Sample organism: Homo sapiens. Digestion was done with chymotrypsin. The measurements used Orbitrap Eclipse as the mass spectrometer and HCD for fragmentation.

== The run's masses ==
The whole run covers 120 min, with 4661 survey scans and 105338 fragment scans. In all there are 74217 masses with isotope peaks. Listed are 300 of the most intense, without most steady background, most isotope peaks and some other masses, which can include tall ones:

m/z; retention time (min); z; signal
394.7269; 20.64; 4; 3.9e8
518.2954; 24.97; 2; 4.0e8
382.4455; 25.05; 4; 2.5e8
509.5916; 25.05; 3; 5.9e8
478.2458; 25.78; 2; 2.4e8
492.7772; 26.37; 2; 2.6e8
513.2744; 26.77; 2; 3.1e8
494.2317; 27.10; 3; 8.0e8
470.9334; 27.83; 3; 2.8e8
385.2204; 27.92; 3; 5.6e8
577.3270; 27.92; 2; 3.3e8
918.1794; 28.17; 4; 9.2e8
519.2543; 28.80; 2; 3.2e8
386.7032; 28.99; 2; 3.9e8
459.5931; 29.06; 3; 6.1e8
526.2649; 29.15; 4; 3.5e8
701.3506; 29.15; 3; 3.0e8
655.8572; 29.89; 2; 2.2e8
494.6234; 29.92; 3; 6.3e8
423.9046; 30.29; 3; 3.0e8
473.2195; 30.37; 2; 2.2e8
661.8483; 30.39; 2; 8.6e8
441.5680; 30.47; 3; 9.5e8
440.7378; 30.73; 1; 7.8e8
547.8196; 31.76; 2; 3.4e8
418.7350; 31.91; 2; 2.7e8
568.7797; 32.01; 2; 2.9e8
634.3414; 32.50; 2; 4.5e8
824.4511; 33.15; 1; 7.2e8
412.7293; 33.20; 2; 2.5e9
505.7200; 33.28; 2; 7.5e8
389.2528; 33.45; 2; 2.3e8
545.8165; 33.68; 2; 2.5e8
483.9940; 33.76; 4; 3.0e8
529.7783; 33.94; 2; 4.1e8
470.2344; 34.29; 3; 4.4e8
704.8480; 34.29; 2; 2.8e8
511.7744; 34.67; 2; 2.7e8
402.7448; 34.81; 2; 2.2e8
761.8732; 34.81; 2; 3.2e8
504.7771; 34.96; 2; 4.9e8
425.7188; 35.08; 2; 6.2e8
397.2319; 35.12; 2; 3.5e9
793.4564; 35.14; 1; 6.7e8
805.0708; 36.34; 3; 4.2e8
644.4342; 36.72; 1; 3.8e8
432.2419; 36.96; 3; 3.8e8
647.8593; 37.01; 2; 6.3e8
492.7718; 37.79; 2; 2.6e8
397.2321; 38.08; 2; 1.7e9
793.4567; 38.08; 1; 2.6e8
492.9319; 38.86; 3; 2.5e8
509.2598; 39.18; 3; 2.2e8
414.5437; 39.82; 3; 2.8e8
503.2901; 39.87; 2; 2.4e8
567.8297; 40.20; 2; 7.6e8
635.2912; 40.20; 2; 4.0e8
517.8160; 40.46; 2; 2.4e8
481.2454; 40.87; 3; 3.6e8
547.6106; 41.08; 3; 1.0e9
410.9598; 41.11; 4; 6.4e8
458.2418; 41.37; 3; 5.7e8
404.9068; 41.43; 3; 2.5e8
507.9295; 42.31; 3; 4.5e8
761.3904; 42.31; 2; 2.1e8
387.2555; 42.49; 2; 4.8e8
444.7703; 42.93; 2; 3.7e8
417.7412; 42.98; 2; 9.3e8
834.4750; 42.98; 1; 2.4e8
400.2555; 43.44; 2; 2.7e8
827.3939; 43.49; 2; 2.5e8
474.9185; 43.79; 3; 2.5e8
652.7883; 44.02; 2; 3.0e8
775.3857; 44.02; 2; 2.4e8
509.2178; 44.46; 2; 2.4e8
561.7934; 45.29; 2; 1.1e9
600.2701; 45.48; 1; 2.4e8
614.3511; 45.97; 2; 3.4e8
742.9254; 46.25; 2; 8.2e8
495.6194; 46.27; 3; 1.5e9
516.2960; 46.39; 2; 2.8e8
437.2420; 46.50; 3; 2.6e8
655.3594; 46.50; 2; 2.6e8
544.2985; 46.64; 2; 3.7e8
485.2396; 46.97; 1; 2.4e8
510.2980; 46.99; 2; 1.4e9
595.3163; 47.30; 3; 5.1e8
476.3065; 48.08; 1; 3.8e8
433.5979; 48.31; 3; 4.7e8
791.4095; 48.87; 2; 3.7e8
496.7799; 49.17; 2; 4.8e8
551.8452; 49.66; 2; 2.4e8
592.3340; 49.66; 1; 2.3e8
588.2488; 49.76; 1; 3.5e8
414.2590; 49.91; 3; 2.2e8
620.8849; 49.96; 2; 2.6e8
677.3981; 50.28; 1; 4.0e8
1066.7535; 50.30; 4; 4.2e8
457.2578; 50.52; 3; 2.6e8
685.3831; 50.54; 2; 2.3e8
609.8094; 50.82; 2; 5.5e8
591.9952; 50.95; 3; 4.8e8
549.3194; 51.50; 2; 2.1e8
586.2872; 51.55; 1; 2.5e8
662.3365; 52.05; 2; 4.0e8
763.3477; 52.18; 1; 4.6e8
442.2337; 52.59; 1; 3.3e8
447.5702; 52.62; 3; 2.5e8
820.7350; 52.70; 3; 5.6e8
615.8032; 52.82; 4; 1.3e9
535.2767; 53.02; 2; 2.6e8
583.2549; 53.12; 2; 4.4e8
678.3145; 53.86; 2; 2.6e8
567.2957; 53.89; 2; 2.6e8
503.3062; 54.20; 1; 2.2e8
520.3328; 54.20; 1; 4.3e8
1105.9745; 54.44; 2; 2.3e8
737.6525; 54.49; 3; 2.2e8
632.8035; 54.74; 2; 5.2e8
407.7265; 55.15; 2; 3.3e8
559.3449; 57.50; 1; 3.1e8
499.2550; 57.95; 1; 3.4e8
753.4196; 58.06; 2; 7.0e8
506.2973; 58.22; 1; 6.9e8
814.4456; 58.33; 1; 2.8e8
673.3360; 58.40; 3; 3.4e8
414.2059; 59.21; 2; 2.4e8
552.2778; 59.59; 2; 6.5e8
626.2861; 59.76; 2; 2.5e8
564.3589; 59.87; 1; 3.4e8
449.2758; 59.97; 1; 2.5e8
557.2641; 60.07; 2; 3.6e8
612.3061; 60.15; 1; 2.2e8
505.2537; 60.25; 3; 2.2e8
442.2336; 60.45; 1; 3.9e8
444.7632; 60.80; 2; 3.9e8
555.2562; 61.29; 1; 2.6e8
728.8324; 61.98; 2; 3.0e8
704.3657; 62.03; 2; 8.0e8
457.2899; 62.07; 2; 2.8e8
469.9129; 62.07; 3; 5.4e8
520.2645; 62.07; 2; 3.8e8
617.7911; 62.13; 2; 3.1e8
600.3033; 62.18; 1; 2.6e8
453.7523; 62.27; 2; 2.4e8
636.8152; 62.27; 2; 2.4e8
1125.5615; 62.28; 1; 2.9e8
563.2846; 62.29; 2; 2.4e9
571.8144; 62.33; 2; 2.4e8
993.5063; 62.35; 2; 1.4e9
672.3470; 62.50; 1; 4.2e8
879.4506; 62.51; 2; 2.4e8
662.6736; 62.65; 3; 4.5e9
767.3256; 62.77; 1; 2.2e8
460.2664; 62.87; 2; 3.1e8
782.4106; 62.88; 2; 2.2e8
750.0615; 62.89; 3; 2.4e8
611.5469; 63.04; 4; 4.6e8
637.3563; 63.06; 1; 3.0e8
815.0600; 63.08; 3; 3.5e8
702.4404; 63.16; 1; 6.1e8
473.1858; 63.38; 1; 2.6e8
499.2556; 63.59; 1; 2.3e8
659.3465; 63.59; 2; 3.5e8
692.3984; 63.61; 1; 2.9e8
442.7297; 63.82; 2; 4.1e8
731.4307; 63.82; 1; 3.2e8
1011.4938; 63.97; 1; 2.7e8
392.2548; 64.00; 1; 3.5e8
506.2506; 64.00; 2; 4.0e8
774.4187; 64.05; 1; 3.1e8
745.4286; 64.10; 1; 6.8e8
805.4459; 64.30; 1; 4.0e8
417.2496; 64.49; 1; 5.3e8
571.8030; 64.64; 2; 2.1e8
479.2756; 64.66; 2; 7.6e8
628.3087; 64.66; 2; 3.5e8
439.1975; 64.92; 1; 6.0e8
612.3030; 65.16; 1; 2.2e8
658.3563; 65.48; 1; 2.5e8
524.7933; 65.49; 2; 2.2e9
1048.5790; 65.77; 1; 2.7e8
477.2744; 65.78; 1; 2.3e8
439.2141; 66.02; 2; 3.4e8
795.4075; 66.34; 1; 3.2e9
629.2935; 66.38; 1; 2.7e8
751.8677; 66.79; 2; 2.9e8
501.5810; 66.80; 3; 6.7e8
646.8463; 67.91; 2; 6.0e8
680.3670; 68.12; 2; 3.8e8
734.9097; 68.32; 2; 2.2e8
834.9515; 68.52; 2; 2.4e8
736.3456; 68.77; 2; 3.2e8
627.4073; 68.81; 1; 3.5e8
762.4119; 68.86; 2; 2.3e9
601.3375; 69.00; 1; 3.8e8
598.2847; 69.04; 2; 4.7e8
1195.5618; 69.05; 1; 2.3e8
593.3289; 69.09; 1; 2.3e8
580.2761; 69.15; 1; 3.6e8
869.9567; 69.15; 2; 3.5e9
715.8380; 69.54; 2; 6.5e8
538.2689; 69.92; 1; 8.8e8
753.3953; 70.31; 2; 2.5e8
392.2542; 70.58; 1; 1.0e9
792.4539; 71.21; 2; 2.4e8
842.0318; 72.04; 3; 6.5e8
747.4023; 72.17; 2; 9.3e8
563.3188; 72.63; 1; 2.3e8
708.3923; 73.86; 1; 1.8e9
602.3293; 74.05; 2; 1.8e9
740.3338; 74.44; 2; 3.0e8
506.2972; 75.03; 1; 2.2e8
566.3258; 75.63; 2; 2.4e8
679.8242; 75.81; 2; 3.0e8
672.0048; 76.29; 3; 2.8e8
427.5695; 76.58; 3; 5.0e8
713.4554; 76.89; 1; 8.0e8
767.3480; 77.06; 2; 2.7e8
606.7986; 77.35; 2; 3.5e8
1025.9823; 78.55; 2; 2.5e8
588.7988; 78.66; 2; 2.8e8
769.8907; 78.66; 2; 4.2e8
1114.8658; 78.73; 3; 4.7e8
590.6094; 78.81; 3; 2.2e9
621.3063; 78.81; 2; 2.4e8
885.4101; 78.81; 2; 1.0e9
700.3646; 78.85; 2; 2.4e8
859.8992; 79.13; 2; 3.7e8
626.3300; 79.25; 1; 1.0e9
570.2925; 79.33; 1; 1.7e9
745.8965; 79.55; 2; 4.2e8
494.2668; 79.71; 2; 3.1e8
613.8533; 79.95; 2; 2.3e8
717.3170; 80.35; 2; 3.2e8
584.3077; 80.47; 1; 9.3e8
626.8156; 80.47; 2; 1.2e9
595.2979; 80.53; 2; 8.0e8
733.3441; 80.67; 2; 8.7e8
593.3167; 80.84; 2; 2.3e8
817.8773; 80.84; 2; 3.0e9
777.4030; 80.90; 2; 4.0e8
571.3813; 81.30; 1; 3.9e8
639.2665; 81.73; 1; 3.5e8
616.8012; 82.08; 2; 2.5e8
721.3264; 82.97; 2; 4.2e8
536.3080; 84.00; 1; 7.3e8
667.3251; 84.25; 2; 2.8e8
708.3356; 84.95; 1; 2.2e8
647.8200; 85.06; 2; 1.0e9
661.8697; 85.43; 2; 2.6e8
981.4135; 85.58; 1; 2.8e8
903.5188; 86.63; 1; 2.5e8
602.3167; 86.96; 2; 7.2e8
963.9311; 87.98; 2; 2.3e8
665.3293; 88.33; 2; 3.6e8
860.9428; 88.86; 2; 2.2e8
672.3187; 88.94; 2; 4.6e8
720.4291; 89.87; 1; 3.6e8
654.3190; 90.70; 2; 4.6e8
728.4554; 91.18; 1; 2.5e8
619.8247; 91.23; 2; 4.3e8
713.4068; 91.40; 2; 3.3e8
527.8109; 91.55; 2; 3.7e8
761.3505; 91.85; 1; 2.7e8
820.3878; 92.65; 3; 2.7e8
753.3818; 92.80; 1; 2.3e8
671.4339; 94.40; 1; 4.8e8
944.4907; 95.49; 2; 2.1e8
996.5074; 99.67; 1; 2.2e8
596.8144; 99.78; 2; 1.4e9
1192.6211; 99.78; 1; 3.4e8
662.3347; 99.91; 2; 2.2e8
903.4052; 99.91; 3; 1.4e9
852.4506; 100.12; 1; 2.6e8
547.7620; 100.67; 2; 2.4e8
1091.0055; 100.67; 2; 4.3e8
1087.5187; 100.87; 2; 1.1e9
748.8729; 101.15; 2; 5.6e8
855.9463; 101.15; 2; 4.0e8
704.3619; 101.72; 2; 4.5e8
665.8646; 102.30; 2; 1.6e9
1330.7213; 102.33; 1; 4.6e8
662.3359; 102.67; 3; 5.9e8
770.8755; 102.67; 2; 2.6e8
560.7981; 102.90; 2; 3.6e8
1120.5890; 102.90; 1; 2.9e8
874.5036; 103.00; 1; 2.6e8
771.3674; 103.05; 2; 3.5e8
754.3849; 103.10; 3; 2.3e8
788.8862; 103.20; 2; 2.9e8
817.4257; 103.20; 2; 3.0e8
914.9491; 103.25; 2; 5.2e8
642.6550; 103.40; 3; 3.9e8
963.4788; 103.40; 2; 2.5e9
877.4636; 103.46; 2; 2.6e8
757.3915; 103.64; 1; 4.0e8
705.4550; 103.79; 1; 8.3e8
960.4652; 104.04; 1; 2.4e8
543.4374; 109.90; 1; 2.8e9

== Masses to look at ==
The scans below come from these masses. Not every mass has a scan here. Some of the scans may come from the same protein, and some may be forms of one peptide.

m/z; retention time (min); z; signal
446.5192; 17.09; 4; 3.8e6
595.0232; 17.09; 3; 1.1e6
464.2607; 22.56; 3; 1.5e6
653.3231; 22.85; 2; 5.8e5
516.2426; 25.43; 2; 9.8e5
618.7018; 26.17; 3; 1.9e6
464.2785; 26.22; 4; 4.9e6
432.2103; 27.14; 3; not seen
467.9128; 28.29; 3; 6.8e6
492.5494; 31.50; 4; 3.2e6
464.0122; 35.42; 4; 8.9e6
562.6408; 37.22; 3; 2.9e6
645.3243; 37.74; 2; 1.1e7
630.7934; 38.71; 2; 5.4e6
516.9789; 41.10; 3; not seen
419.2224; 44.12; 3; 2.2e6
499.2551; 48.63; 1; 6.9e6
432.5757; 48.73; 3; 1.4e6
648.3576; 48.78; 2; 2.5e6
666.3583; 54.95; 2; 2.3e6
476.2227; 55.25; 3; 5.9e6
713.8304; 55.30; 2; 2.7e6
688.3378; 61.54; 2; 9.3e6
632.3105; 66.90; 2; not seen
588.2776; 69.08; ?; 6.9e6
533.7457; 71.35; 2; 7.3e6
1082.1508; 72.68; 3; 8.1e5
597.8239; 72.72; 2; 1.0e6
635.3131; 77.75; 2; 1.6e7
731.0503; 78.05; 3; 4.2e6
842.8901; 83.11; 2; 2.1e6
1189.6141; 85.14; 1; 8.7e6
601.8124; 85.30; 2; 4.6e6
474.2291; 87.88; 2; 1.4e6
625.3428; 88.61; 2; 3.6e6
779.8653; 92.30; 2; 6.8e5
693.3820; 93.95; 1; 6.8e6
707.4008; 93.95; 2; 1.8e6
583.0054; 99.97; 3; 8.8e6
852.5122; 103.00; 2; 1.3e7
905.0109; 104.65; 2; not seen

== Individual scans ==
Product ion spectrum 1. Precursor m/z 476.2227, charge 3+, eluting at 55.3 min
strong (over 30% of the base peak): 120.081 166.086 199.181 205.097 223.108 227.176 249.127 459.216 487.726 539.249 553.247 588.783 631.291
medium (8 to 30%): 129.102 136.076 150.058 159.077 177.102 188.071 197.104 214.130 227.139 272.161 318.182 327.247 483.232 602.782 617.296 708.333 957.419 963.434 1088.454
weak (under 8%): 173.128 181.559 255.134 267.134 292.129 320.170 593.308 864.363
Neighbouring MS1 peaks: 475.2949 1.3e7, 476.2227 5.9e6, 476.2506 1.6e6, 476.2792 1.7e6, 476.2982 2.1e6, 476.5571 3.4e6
Peptide call: GRPGDRYDGMVGF
ID confidence: high, 99%
Assigned peaks: 120.081 imm F, 136.076 imm Y, 166.086 y1, 197.104 b2-NH3, 205.097 y2-H2O, 214.130 b2, 223.108 y2, 320.170 b6²⁺, 459.216 b8²⁺, 483.232 b5, 487.726 b9²⁺, 553.247 b10²⁺, 602.782 b11²⁺, 631.291 b12²⁺, 957.419 b9-NH3, 1088.454 b10-NH3

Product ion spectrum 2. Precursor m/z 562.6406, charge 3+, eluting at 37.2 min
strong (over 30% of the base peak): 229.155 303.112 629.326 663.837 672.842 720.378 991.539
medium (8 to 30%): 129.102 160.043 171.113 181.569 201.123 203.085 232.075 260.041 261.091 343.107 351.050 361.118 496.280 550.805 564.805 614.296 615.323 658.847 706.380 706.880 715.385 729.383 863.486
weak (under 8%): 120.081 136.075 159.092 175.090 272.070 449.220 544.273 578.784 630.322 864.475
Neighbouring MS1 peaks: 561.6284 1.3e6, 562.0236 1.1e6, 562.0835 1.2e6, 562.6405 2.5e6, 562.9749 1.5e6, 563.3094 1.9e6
Peptide call: VAAIRSQHQHESLPL
ID confidence: high, 99%
Assigned peaks: 171.113 b2, 201.123 int. SL, 229.155 y2, 496.280 b9²⁺, 564.805 b10²⁺, 629.326 b11²⁺, 663.837 b12-H2O²⁺, 672.842 b12²⁺, 720.378 b13-H2O²⁺, 729.383 b13²⁺, 863.486 b8, 991.539 b9

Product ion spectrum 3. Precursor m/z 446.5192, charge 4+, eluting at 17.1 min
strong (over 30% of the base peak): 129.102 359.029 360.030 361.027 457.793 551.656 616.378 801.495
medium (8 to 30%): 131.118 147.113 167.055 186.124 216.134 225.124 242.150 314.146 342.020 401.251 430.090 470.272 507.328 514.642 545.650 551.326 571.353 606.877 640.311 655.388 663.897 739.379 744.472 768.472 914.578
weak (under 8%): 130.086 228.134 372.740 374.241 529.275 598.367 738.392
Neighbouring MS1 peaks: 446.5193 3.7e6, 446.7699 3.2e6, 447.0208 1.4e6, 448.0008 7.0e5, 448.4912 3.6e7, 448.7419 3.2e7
Peptide call: LQSKNAGAVIGKGGKNIK
ID confidence: high, 99%
Assigned peaks: 129.102 y1-H2O, 130.086 y1-NH3, 147.113 y1, 186.124 int. GK, 216.134 int. SK, 225.124 b2-NH3, 228.134 int. NI, 242.150 b2, 314.146 int. NAGA, 372.740 y7²⁺, 374.241 y3, 401.251 y8²⁺, 457.793 y9²⁺, 507.328 y10²⁺, 514.642 y16³⁺, 571.353 y12²⁺, 598.367 y13-NH3²⁺, 606.877 y13²⁺, 616.378 y6, 655.388 y14-NH3²⁺, 663.897 y14²⁺, 744.472 y7, 801.495 y8, 914.578 y9

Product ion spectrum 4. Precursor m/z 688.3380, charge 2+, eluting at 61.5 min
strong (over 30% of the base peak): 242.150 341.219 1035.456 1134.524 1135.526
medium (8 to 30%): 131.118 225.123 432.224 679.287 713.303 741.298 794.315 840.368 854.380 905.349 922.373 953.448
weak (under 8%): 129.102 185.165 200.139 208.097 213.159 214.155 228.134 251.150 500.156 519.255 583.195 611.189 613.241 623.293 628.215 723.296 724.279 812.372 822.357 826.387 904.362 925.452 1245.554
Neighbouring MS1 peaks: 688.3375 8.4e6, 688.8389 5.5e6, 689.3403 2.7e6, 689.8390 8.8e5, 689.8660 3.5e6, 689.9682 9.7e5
Peptide call: IQVIQDC(cam)SHLY
ID confidence: high, 99%
Assigned peaks: 185.165 int. VI-CO, 200.139 int. QV-CO, 213.159 int. VI, 214.155 a2, 225.123 b2-NH3, 228.134 int. QV, 242.150 b2, 251.150 int. HL, 341.219 b3, 432.224 y3, 500.156 int. DC(cam)SH, 519.255 y4, 679.287 y5, 794.315 y6, 904.362 y7-H2O, 905.349 y7-NH3, 922.373 y7, 1035.456 y8, 1134.524 y9, 1135.526 y9 13C, 1245.554 y10-NH3

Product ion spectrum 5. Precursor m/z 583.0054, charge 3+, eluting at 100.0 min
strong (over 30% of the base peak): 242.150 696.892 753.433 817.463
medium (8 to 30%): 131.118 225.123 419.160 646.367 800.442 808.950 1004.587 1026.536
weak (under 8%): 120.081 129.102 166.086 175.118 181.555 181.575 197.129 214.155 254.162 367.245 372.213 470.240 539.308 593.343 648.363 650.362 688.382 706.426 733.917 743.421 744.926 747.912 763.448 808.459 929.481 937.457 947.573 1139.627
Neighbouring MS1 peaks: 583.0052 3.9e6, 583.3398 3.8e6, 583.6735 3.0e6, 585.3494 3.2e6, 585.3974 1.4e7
Peptide call: IQIPRLPEGPPNFLR
ID confidence: high, 99%
Assigned peaks: 120.081 imm F, 175.118 y1, 214.155 a2, 225.123 b2-NH3, 242.150 b2, 254.162 int. PR, 367.245 int. IPR, 372.213 y6²⁺, 593.343 int. PRLPE, 646.367 y5, 648.363 y11²⁺, 650.362 int. PRLPEG, 688.382 y12-NH3²⁺, 696.892 y12²⁺, 743.421 y6, 744.926 y13-NH3²⁺, 753.433 y13²⁺, 800.442 y7, 808.459 y14-H2O²⁺, 808.950 y14-NH3²⁺, 817.463 y14²⁺, 929.481 y8, 947.573 b8, 1004.587 b9, 1026.536 y9, 1139.627 y10

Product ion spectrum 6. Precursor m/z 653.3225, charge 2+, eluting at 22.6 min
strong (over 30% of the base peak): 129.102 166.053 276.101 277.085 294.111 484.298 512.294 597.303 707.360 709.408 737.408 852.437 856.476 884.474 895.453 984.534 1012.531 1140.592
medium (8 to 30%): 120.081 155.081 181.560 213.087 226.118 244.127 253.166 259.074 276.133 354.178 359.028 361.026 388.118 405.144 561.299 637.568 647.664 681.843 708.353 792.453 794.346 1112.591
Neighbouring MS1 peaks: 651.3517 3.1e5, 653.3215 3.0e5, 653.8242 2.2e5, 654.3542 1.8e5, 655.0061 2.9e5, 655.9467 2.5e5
Peptide call: LRNQPQFQQM(ox)
ID confidence: high, 99%
Assigned peaks: 120.081 imm F, 166.053 y1, 226.118 int. QP, 253.166 b2-NH3, 276.101 y2-H2O, 276.133 int. QF, 277.085 y2-NH3, 294.111 y2, 354.178 int. QPQ, 405.144 y3-NH3, 484.298 a4, 512.294 b4, 709.408 a6, 737.408 b6, 794.346 y6, 856.476 a7, 884.474 b7, 984.534 a8, 1012.531 b8, 1112.591 a9, 1140.592 b9

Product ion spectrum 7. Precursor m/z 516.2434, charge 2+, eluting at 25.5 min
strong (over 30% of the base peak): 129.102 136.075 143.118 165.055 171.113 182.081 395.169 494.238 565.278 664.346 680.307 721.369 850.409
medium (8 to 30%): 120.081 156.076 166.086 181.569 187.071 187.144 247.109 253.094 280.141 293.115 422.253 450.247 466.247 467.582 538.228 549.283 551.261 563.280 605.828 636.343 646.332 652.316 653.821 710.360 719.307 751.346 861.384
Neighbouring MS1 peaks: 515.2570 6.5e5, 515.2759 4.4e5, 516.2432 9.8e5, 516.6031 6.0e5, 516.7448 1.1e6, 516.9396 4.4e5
Peptide call: AVAAHDVGEY
ID confidence: high, 98%
Assigned peaks: 136.075 imm Y, 143.118 a2, 171.113 b2, 182.081 y1, 187.071 int. GE, 253.094 int. HD, 280.141 int. AAH, 293.115 y2-H2O, 395.169 int. AAHD, 422.253 a5, 450.247 b5, 565.278 b6, 646.332 b7-H2O, 664.346 b7, 719.307 y6, 721.369 b8, 850.409 b9, 861.384 y8

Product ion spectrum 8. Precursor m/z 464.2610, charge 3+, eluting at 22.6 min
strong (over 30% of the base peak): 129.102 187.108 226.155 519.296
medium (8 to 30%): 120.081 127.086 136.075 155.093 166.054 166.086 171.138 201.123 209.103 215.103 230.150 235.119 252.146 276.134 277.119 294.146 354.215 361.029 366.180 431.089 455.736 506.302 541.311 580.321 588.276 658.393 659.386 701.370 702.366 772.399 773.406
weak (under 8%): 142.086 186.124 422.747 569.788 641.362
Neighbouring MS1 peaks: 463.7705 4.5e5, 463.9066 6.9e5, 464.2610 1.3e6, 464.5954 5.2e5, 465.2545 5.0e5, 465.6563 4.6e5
Peptide call: DVTKSKNVPKQF
ID confidence: fairly high, 90%
Assigned peaks: 120.081 imm F, 166.086 y1, 187.108 a2, 215.103 b2, 276.134 y2-H2O, 277.119 y2-NH3, 294.146 y2, 354.215 int. PKQ, 519.296 y4, 580.321 y10-NH3²⁺, 641.362 b6-H2O, 773.406 b7

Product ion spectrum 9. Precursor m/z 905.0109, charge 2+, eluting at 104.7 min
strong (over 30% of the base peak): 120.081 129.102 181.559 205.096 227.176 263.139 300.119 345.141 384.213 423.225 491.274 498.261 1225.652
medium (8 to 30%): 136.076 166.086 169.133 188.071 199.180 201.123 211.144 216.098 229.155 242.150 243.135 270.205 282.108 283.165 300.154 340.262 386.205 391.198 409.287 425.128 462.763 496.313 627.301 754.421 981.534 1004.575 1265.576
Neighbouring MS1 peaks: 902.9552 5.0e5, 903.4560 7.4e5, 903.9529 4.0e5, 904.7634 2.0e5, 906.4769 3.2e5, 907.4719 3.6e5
Peptide call: none found

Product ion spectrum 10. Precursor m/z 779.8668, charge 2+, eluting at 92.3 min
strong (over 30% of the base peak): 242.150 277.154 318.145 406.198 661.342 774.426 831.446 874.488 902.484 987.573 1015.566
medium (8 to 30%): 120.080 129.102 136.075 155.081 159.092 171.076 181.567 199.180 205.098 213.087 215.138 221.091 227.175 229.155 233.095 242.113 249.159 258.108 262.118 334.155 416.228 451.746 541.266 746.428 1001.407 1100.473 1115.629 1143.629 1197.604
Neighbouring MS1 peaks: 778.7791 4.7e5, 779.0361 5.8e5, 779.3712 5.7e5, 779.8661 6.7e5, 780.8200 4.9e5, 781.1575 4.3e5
Peptide call: ILTMVDDMLQENH
ID confidence: low, 40%
Runners-up: other, low, 60%
Assigned peaks: 199.180 a2, 227.175 b2, 1001.407 y8, 1100.473 y9

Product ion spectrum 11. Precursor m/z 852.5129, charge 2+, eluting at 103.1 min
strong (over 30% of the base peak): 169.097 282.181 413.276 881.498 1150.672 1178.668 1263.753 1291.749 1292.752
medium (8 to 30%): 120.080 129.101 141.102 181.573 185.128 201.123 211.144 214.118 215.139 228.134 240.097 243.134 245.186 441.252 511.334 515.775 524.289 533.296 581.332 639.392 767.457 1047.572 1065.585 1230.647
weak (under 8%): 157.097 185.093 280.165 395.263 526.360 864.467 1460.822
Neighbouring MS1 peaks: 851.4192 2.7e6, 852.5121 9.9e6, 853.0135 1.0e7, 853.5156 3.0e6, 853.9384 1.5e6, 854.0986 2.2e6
Peptide call: RQIIQQNPSLLPALL
ID confidence: high, 99%
Assigned peaks: 141.102 int. PA-CO, 157.097 int. PS-CO, 169.097 int. PA, 185.093 int. PS, 185.128 int. AL, 201.123 int. SL, 211.144 int. LP, 245.186 y2, 282.181 int. LPA, 395.263 y4-H2O, 413.276 y4, 441.252 b7²⁺, 511.334 b4, 524.289 b9-H2O²⁺, 526.360 y5, 533.296 b9²⁺, 639.392 b5, 767.457 b6, 864.467 b7-NH3, 881.498 b7, 1047.572 b9-H2O, 1065.585 b9, 1150.672 a10, 1178.668 b10, 1263.753 a11, 1291.749 b11, 1292.752 b11 13C

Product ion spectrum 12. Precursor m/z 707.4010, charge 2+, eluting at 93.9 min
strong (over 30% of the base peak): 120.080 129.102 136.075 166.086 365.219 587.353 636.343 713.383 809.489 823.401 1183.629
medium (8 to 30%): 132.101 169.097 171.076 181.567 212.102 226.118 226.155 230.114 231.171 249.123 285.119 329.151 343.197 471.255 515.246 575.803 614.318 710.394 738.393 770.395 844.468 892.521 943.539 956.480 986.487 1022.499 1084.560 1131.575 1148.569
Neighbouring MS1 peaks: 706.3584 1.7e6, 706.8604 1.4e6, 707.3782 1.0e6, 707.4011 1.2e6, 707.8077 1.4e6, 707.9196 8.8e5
Peptide call: GATQLVEAADKVVL
ID confidence: high, 98%
Assigned peaks: 132.101 y1, 212.102 b3-H2O, 230.114 b3, 231.171 y2, 471.255 b5, 770.395 b8, 844.468 y8, 943.539 y9, 956.480 b10, 1084.560 b11, 1183.629 b12

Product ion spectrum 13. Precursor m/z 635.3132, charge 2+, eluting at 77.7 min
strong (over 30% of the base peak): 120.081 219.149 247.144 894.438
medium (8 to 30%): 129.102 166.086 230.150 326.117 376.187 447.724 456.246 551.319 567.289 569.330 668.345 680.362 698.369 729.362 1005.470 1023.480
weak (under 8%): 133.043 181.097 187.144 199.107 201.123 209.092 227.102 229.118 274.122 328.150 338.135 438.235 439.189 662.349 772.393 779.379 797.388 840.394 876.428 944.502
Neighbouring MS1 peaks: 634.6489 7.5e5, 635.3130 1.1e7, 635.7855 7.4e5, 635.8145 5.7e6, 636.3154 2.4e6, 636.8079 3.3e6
Peptide call: FVEPETKIC(cam)F
ID confidence: high, 99%
Assigned peaks: 120.081 imm F, 133.043 imm C(cam), 166.086 y1, 199.107 int. EP-CO, 201.123 int. VE-CO, 209.092 int. EP-H2O, 219.149 a2, 227.102 int. EP, 229.118 int. VE, 230.150 int. TK, 247.144 b2, 274.122 int. IC(cam), 326.117 y2, 328.150 int. PET, 376.187 b3, 447.724 y7²⁺, 456.246 int. PETK, 569.330 int. PETKI, 668.345 y5, 729.362 int. PETKIC(cam), 779.379 y6-H2O, 797.388 y6, 876.428 y7-H2O, 894.438 y7, 944.502 b8, 1005.470 y8-H2O, 1023.480 y8

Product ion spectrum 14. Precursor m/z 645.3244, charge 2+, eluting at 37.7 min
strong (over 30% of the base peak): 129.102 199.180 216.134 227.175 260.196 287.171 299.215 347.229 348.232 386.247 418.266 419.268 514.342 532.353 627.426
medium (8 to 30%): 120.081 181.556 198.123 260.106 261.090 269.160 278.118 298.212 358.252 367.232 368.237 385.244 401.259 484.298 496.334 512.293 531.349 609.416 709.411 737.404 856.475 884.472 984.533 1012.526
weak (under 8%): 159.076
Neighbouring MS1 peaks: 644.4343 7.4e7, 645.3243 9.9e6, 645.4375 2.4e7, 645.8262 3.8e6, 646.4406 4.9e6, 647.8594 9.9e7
Compared with scan 6, this peptide measures about 16.00 Da lighter. Shared peaks include that scan's b4, b6, b7 and b8. Shifted by that mass: that scan's y2 to 278.118.
Peptide call: LRNQPQFQQM
ID confidence: fairly high, 90%
Assigned peaks: 120.081 imm F, 260.106 y2-H2O, 261.090 y2-NH3, 278.118 y2, 484.298 a4, 512.293 b4, 709.411 a6, 737.404 b6, 856.475 a7, 884.472 b7, 984.533 a8, 1012.526 b8

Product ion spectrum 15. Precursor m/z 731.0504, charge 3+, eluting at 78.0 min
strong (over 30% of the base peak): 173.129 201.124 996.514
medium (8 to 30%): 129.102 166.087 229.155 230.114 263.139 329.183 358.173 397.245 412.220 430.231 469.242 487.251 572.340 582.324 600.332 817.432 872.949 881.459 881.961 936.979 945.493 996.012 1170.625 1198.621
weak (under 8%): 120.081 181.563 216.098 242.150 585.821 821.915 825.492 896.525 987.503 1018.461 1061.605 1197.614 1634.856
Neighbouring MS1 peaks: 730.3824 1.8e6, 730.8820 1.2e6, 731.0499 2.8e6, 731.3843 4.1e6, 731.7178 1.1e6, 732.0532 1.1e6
Peptide call: TVTQQSQEEVARVKEQLAF
ID confidence: fairly high, 90%
Assigned peaks: 120.081 imm F, 166.087 y1, 173.129 a2, 201.124 b2, 216.098 int. QS, 230.114 int. TQ, 242.150 int. QL, 329.183 int. VTQ, 358.173 int. TQQ, 412.220 b4-H2O, 430.231 b4, 817.432 y14²⁺, 872.949 y15-NH3²⁺, 881.459 y15²⁺, 881.961 y15²⁺ 13C, 936.979 y16-NH3²⁺, 945.493 y16²⁺, 987.503 y17-NH3²⁺, 996.012 y17²⁺, 996.514 y17²⁺ 13C, 1061.605 y9

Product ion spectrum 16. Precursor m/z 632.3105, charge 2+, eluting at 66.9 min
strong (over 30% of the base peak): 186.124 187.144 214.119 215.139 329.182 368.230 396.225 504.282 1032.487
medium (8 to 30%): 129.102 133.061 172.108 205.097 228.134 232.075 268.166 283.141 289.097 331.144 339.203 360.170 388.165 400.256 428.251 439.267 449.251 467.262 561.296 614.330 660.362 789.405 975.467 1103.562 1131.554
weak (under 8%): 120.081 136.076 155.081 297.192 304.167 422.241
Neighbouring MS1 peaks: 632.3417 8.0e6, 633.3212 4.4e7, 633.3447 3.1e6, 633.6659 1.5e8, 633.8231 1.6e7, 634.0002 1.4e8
Peptide call: RFAWVEADGVN
ID confidence: high, 99%
Assigned peaks: 120.081 imm F, 133.061 y1, 214.119 y2-H2O, 561.296 b4, 660.362 b5, 789.405 b6, 975.467 b8, 1032.487 b9, 1103.562 a10, 1131.554 b10

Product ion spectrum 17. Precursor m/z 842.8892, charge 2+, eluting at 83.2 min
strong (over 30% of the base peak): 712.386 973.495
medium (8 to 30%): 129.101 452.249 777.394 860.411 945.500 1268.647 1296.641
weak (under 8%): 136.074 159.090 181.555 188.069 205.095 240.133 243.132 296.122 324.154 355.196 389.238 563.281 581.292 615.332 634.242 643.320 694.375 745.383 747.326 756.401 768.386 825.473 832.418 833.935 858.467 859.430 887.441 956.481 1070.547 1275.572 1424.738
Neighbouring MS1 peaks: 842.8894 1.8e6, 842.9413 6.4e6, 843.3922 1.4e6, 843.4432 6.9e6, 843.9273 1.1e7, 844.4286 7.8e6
Peptide call: AAWGKELMEGSDLNY with an M+1 precursor
ID confidence: fairly high, 90%
Assigned peaks: 136.074 imm Y, 159.090 imm W, 296.122 y2, 643.320 b6, 756.401 b7, 887.441 b8, 1275.572 b12

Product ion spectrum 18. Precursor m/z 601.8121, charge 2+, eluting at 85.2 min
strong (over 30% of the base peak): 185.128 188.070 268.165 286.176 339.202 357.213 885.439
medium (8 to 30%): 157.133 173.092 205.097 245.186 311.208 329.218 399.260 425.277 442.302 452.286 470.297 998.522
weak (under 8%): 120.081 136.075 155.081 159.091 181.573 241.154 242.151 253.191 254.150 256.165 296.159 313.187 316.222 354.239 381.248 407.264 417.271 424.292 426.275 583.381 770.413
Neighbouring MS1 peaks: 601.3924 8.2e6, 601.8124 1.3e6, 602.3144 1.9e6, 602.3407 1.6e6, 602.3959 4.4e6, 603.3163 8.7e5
Peptide call: SNIREIGDLW
ID confidence: medium, 65%
Runners-up: other, very low, 35%
Assigned peaks: 159.091 imm W, 205.097 y1, 770.413 b7, 885.439 b8, 998.522 b9

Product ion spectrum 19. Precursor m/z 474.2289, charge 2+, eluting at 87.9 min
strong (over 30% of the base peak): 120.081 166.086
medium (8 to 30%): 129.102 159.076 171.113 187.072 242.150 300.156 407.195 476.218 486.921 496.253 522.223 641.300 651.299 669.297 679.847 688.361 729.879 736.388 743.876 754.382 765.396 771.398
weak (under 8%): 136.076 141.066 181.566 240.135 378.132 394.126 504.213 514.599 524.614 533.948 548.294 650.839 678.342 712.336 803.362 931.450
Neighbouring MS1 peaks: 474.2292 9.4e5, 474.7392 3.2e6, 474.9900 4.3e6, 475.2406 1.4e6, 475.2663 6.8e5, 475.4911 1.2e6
Peptide call: KYDDFIF
ID confidence: medium, 80%
Runners-up: other, very low, 20%
Assigned peaks: 120.081 imm F, 136.076 imm Y, 166.086 y1, 378.132 int. DDF, 394.126 int. YDD, 407.195 b3, 504.213 b4-H2O, 522.223 b4, 669.297 b5

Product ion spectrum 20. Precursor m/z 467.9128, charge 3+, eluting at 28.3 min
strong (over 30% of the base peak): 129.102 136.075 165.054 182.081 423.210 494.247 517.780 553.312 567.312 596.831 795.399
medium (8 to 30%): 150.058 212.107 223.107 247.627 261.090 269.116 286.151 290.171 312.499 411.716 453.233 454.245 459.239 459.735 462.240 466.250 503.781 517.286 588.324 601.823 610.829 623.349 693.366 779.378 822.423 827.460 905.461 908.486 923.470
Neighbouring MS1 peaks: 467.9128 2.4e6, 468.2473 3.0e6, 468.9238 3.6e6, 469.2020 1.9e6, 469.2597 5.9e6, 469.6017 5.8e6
Peptide call: ERHAIGDRVVSY
ID confidence: high, 99%
Assigned peaks: 136.075 imm Y, 182.081 y1, 212.107 b3²⁺, 247.627 b4²⁺, 269.116 y2, 286.151 b2, 423.210 b3, 459.239 b8-H2O²⁺, 459.735 b8-NH3²⁺, 462.240 precursor-NH3³⁺, 466.250 a4, 494.247 b4, 517.780 b9²⁺, 567.312 b10²⁺, 601.823 b11-H2O²⁺, 610.829 b11²⁺, 623.349 y5, 779.378 b7, 795.399 y7, 908.486 y8

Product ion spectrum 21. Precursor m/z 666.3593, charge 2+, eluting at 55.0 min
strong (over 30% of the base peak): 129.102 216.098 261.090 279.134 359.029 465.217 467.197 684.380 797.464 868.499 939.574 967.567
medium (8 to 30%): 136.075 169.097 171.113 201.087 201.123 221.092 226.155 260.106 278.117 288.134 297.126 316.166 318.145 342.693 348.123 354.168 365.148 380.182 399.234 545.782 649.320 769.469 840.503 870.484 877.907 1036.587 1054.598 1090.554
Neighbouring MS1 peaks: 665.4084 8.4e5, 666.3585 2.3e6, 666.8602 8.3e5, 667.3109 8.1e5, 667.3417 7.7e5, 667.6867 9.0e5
Peptide call: RQLNTAIAVSQM
ID confidence: fairly high, 90%
Assigned peaks: 260.106 y2-H2O, 261.090 y2-NH3, 278.117 y2, 342.693 b6²⁺, 348.123 y3-NH3, 365.148 y3, 399.234 b7²⁺, 684.380 b6, 769.469 a7, 797.464 b7, 840.503 a8, 868.499 b8, 939.574 a9, 967.567 b9, 1036.587 b10-H2O, 1054.598 b10

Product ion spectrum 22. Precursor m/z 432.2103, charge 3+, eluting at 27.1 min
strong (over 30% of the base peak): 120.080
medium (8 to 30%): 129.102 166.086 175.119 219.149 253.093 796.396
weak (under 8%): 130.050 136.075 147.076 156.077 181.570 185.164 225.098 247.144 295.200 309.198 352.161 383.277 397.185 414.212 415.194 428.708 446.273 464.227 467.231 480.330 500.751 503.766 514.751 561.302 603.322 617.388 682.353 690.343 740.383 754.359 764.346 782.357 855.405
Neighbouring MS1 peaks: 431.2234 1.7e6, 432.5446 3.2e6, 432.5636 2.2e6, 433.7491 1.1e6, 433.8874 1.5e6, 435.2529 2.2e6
Peptide call: FVDHNSRATTF
ID confidence: high, 99%
Assigned peaks: 120.080 imm F, 166.086 y1, 219.149 a2, 225.098 int. DH-CO, 247.144 b2, 253.093 int. DH, 352.161 int. VDH, 428.708 b7²⁺, 464.227 b8²⁺, 467.231 y8²⁺, 514.751 b9²⁺, 682.353 y6, 796.396 y7

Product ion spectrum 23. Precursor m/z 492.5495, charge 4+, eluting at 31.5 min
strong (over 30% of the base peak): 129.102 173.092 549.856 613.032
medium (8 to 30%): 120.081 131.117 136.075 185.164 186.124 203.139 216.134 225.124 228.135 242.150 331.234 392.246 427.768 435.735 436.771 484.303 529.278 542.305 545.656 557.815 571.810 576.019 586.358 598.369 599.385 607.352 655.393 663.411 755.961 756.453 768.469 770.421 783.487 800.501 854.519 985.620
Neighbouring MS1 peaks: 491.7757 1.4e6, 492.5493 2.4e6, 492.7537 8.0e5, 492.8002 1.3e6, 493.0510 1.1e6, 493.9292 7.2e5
Relative to scan 3, the neutral mass is about 184.12 Da heavier. Shared peaks include scan 3's b2. Moved by the same mass, divided by the ion's charge: that scan's y1 to 331.234 (y3 here), y6 to 800.501 (y8 here), y8 to 985.620 (y10 here), y9²⁺ to 549.856 (y11²⁺ here), y10²⁺ to 599.385 (y12²⁺ here).
Peptide call: LQSKNAGAVIGKGGKNIKAL
ID confidence: fairly high, 90%
Assigned peaks: 203.139 y2, 225.124 b2-NH3, 228.135 int. GAV, 242.150 b2, 331.234 y3, 392.246 y8-NH3²⁺, 549.856 y11²⁺, 576.019 y18³⁺, 599.385 y12²⁺, 663.411 y14²⁺, 755.961 y16²⁺, 770.421 b8, 783.487 y8-NH3, 800.501 y8, 854.519 y18-H2O²⁺, 985.620 y10

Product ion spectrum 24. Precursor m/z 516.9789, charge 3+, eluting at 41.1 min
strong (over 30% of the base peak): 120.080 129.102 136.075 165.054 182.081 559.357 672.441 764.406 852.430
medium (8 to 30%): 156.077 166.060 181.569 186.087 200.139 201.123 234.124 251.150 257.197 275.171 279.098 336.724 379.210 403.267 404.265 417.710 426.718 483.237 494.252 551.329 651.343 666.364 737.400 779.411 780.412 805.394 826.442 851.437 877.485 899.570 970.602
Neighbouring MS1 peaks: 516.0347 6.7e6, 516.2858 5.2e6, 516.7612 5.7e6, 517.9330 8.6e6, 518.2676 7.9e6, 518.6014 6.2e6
Peptide call: IHQSLAGGIIGVKGAK
ID confidence: high, 99%
Assigned peaks: 129.102 y1-H2O, 186.087 int. AGG, 200.139 y2-H2O, 201.123 y2-NH3, 251.150 b2, 275.171 y3, 336.724 y7²⁺, 379.210 b3, 403.267 y4, 559.357 y6, 672.441 y7, 764.406 b8, 877.485 b9, 899.570 y10, 970.602 y11

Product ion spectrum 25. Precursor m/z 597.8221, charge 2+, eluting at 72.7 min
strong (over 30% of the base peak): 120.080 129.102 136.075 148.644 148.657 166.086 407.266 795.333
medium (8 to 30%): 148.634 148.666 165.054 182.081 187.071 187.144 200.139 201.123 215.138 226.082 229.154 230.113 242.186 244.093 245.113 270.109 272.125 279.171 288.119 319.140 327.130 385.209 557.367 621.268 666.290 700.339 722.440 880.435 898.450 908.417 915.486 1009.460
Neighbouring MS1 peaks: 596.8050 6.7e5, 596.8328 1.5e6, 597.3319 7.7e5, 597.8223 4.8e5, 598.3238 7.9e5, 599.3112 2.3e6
Peptide call: ENTQTTIKLF
ID confidence: high, 99%
Assigned peaks: 120.080 imm F, 166.086 y1, 226.082 b2-H2O, 244.093 b2, 279.171 y2, 327.130 b3-H2O, 407.266 y3, 722.440 y6

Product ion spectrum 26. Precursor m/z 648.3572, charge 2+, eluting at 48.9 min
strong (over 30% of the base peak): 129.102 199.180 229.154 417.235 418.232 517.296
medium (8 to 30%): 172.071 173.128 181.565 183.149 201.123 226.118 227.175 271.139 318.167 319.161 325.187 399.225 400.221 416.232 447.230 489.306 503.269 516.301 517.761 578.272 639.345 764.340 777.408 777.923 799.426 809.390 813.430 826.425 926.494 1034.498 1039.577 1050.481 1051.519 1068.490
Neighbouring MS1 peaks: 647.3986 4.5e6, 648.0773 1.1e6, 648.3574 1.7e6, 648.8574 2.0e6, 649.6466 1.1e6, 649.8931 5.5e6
Peptide call: QQIGRENPQLL
ID confidence: fairly high, 90%
Assigned peaks: 227.175 y2-H2O, 517.761 b9-NH3²⁺, 639.345 precursor-H2O²⁺, 809.390 b7-NH3, 826.425 b7, 926.494 y8, 1034.498 b9-NH3, 1039.577 y9, 1051.519 b9

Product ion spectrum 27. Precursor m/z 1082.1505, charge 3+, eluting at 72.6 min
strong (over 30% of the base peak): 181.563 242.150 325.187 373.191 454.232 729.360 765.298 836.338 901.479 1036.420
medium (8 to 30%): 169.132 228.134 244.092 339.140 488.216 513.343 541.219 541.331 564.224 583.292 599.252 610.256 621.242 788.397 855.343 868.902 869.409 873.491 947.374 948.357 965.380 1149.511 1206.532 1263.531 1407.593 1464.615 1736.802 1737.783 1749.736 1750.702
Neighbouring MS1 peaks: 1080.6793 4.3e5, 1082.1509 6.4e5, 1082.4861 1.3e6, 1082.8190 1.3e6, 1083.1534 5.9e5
Peptide call: IQMLNEPVQEAGGQGGGGGGGSGGIAEAGSGHMNY
ID confidence: fairly high, 90%
Assigned peaks: 228.134 int. LN, 242.150 b2, 244.092 int. NE, 325.187 int. PVQ, 339.140 int. GSGH, 373.191 b3, 454.232 int. LNEP, 488.216 int. MLNE, 564.224 y4, 583.292 b5-NH3, 621.242 y5, 729.360 b6, 765.298 y7, 836.338 y8, 947.374 y9-H2O, 948.357 y9-NH3, 965.380 y9, 1036.420 y10, 1149.511 y11, 1206.532 y12, 1263.531 y13, 1407.593 y15, 1464.615 y16, 1749.736 y21

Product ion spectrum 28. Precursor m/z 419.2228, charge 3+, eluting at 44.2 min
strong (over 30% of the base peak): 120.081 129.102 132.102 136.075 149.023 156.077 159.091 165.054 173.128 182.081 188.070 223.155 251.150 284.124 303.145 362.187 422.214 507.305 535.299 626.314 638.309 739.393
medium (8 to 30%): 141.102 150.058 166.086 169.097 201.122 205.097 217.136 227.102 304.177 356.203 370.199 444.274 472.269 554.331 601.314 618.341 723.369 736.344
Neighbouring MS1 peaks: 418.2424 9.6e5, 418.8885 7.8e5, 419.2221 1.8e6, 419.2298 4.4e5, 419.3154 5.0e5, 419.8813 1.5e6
Peptide call: KLHSC(cam)LPADTL with an M+1 precursor
ID confidence: medium, 80%
Runners-up: other, very low, 20%
Assigned peaks: 132.102 y1, 370.199 b6²⁺, 626.314 b5, 739.393 b6

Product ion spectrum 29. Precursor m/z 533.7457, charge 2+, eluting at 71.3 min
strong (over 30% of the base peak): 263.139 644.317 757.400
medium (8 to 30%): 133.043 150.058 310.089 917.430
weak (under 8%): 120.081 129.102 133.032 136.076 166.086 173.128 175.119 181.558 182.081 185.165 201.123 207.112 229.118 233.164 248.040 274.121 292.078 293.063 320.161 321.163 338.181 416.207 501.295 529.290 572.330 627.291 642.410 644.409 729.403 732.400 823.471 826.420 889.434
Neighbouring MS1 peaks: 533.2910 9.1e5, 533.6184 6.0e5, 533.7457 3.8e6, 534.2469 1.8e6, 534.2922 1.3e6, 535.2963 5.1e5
Peptide call: RC(cam)VIDIC(cam)M
ID confidence: high, 99%
Assigned peaks: 133.043 imm C(cam), 150.058 y1, 201.123 int. ID-CO, 229.118 int. ID, 274.121 int. IC(cam), 292.078 y2-H2O, 310.089 y2, 416.207 b3, 501.295 a4, 529.290 b4, 627.291 b5-NH3, 644.317 b5, 729.403 a6, 757.400 b6, 889.434 a7, 917.430 b7

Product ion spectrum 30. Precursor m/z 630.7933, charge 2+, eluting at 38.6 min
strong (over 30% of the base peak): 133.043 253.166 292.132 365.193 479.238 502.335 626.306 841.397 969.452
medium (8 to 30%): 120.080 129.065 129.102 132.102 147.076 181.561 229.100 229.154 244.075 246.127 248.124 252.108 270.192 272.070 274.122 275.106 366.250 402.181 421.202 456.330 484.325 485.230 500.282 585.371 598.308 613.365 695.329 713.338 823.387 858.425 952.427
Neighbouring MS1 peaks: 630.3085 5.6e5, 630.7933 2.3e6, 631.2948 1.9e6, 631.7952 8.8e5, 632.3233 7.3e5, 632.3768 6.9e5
Peptide call: INHNFSQQC(cam)L
ID confidence: high, 99%
Assigned peaks: 120.080 imm F, 132.102 y1, 133.043 imm C(cam), 252.108 int. NH, 274.122 y2-H2O, 292.132 y2, 365.193 b3, 402.181 y3-H2O, 421.202 b7²⁺, 479.238 b4, 485.230 b8²⁺, 598.308 a5, 626.306 b5, 695.329 b6-H2O, 713.338 b6, 823.387 b7-H2O, 841.397 b7, 952.427 b8-NH3, 969.452 b8

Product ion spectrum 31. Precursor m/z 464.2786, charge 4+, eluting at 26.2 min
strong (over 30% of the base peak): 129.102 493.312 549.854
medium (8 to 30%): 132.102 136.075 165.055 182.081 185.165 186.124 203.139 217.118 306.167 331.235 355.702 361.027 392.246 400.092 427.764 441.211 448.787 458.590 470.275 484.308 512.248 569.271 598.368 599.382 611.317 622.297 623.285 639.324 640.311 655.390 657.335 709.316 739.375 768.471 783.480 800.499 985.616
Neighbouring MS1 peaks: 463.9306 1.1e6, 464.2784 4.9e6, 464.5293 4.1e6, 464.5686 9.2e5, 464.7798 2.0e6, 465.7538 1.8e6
Against scan 23, this peptide measures about 113.08 Da lighter. The peaks in common include scan 23's y2, y3, y8, y10, y11²⁺ and y12²⁺. Shifted by that mass: scan 23's b8 to 657.335 (b7 here).
Peptide call: QSKNAGAVIGKGGKNIKAL
ID confidence: fairly high, 90%
Assigned peaks: 132.102 y1, 186.124 int. GK, 203.139 y2, 331.235 y3, 392.246 y8-NH3²⁺, 441.211 b4-NH3, 493.312 y10²⁺, 512.248 b5-NH3, 549.854 y11²⁺, 569.271 b6-NH3, 599.382 y12²⁺, 639.324 b7-H2O, 640.311 b7-NH3, 657.335 b7, 739.375 b8-NH3, 783.480 y8-NH3, 800.499 y8, 985.616 y10

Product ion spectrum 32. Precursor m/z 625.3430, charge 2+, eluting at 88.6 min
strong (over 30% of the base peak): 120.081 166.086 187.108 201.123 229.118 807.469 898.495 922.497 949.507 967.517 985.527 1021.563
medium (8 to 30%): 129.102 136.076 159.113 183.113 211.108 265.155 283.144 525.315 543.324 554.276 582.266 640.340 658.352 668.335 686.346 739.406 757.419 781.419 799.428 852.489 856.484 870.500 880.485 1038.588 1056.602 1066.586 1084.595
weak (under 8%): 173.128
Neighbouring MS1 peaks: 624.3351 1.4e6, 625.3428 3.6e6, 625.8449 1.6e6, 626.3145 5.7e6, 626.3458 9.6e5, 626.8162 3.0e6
Peptide call: EVVDSRLVSVF
ID confidence: high, 99%
Assigned peaks: 120.081 imm F, 159.113 int. VS-CO, 166.086 y1, 187.108 int. VS, 201.123 a2, 211.108 b2-H2O, 229.118 b2, 265.155 y2, 658.352 a6, 668.335 b6-H2O, 686.346 b6, 781.419 b7-H2O, 799.428 b7, 807.469 y7, 870.500 a8, 880.485 b8-H2O, 898.495 b8, 922.497 y8, 967.517 b9-H2O, 985.527 b9, 1021.563 y9, 1056.602 a10, 1066.586 b10-H2O, 1084.595 b10

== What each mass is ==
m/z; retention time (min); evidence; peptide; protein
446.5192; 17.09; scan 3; LQSKNAGAVIGKGGKNIK; HNRNPK
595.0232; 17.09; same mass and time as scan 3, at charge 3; LQSKNAGAVIGKGGKNIK; HNRNPK
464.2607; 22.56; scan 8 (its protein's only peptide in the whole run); DVTKSKNVPKQF; AKAP5 (rests on one peptide)
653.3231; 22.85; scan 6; LRNQPQFQQM(ox); RAD23B
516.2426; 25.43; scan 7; AVAAHDVGEY; ATP6V1H
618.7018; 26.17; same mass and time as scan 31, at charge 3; QSKNAGAVIGKGGKNIKAL; HNRNPK
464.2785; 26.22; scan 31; QSKNAGAVIGKGGKNIKAL; HNRNPK
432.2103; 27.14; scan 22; FVDHNSRATTF; HECW1
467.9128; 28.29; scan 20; ERHAIGDRVVSY; HECW1
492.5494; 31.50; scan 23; LQSKNAGAVIGKGGKNIKAL; HNRNPK
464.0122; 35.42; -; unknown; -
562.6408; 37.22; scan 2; VAAIRSQHQHESLPL; HECW1
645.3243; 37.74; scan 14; LRNQPQFQQM; RAD23B
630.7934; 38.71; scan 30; INHNFSQQC(cam)L; EIF3D
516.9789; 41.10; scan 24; IHQSLAGGIIGVKGAK; HNRNPK
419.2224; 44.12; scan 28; KLHSC(cam)LPADTL with an M+1 precursor (uncertain); HIP1R (or a close relative), if the peptide is right
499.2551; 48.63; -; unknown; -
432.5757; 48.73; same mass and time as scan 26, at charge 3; QQIGRENPQLL; RAD23B
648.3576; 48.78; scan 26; QQIGRENPQLL; RAD23B
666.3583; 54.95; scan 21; RQLNTAIAVSQM; HIP1R
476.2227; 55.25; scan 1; GRPGDRYDGMVGF; HNRNPK
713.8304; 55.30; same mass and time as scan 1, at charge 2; GRPGDRYDGMVGF; HNRNPK
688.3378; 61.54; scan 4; IQVIQDC(cam)SHLY; HIP1R
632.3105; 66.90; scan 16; RFAWVEADGVN; ATP6V1H
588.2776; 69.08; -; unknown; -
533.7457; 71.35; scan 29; RC(cam)VIDIC(cam)M; EIF3D
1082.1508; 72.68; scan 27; IQMLNEPVQEAGGQGGGGGGGSGGIAEAGSGHMNY; RAD23B
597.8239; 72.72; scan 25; ENTQTTIKLF; HNRNPK
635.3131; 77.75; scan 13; FVEPETKIC(cam)F; HECW1
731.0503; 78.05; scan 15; TVTQQSQEEVARVKEQLAF; HIP1R
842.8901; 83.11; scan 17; AAWGKELMEGSDLNY with an M+1 precursor; ATP6V1H
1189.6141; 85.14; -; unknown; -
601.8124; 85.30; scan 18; SNIREIGDLW (uncertain); HIP1R, if the peptide is right
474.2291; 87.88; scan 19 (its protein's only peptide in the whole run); KYDDFIF (uncertain); VPS50, if the peptide is right (rests on one peptide)
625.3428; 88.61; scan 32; EVVDSRLVSVF; HECW1
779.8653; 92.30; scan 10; ILTMVDDMLQENH (only a guess); ATP6V1H, if the peptide is right
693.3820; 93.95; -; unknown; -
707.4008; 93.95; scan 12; GATQLVEAADKVVL; HIP1R
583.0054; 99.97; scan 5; IQIPRLPEGPPNFLR; HIP1R
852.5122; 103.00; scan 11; RQIIQQNPSLLPALL; RAD23B
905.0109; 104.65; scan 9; unknown; -

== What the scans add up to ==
- Scans 1, 3, 23, 24, 25 and 31: 6 peptides of Heterogeneous nuclear ribonucleoprotein K (HNRNPK, P61978). These scans cover residues 49-68, 151-166, 172-181 and 327-339 of its 463 residues.
- Scans 2, 13, 20, 22 and 32: 5 peptides of E3 ubiquitin-protein ligase HECW1 (HECW1, Q76N89). These scans cover residues 151-160, 310-321, 1036-1046, 1099-1113 and 1465-1475 of its 1606 residues.
- Scans 4, 5, 12, 15 and 21: 5 peptides of Huntingtin-interacting protein 1-related protein (HIP1R, O75146). These scans cover residues 195-206, 217-227, 277-291, 476-494 and 882-895 of its 1068 residues. Scans 18 and 28 may belong here too.
- Scans 6, 11, 14, 26 and 27: 4 peptides of UV excision repair protein RAD23 homolog B (RAD23B, P54727). These scans cover residues 279-314 and 325-359 of its 409 residues.
- Scans 7, 16 and 17: 3 peptides of V-type proton ATPase subunit H (ATP6V1H, Q9UI12). These scans cover residues 149-163, 215-225 and 408-417 of its 483 residues. Scan 10 may belong here too.
- Scans 29 and 30: 2 peptides of Eukaryotic translation initiation factor 3 subunit D (EIF3D, O15371). These scans cover residues 319-328 and 492-499 of its 548 residues.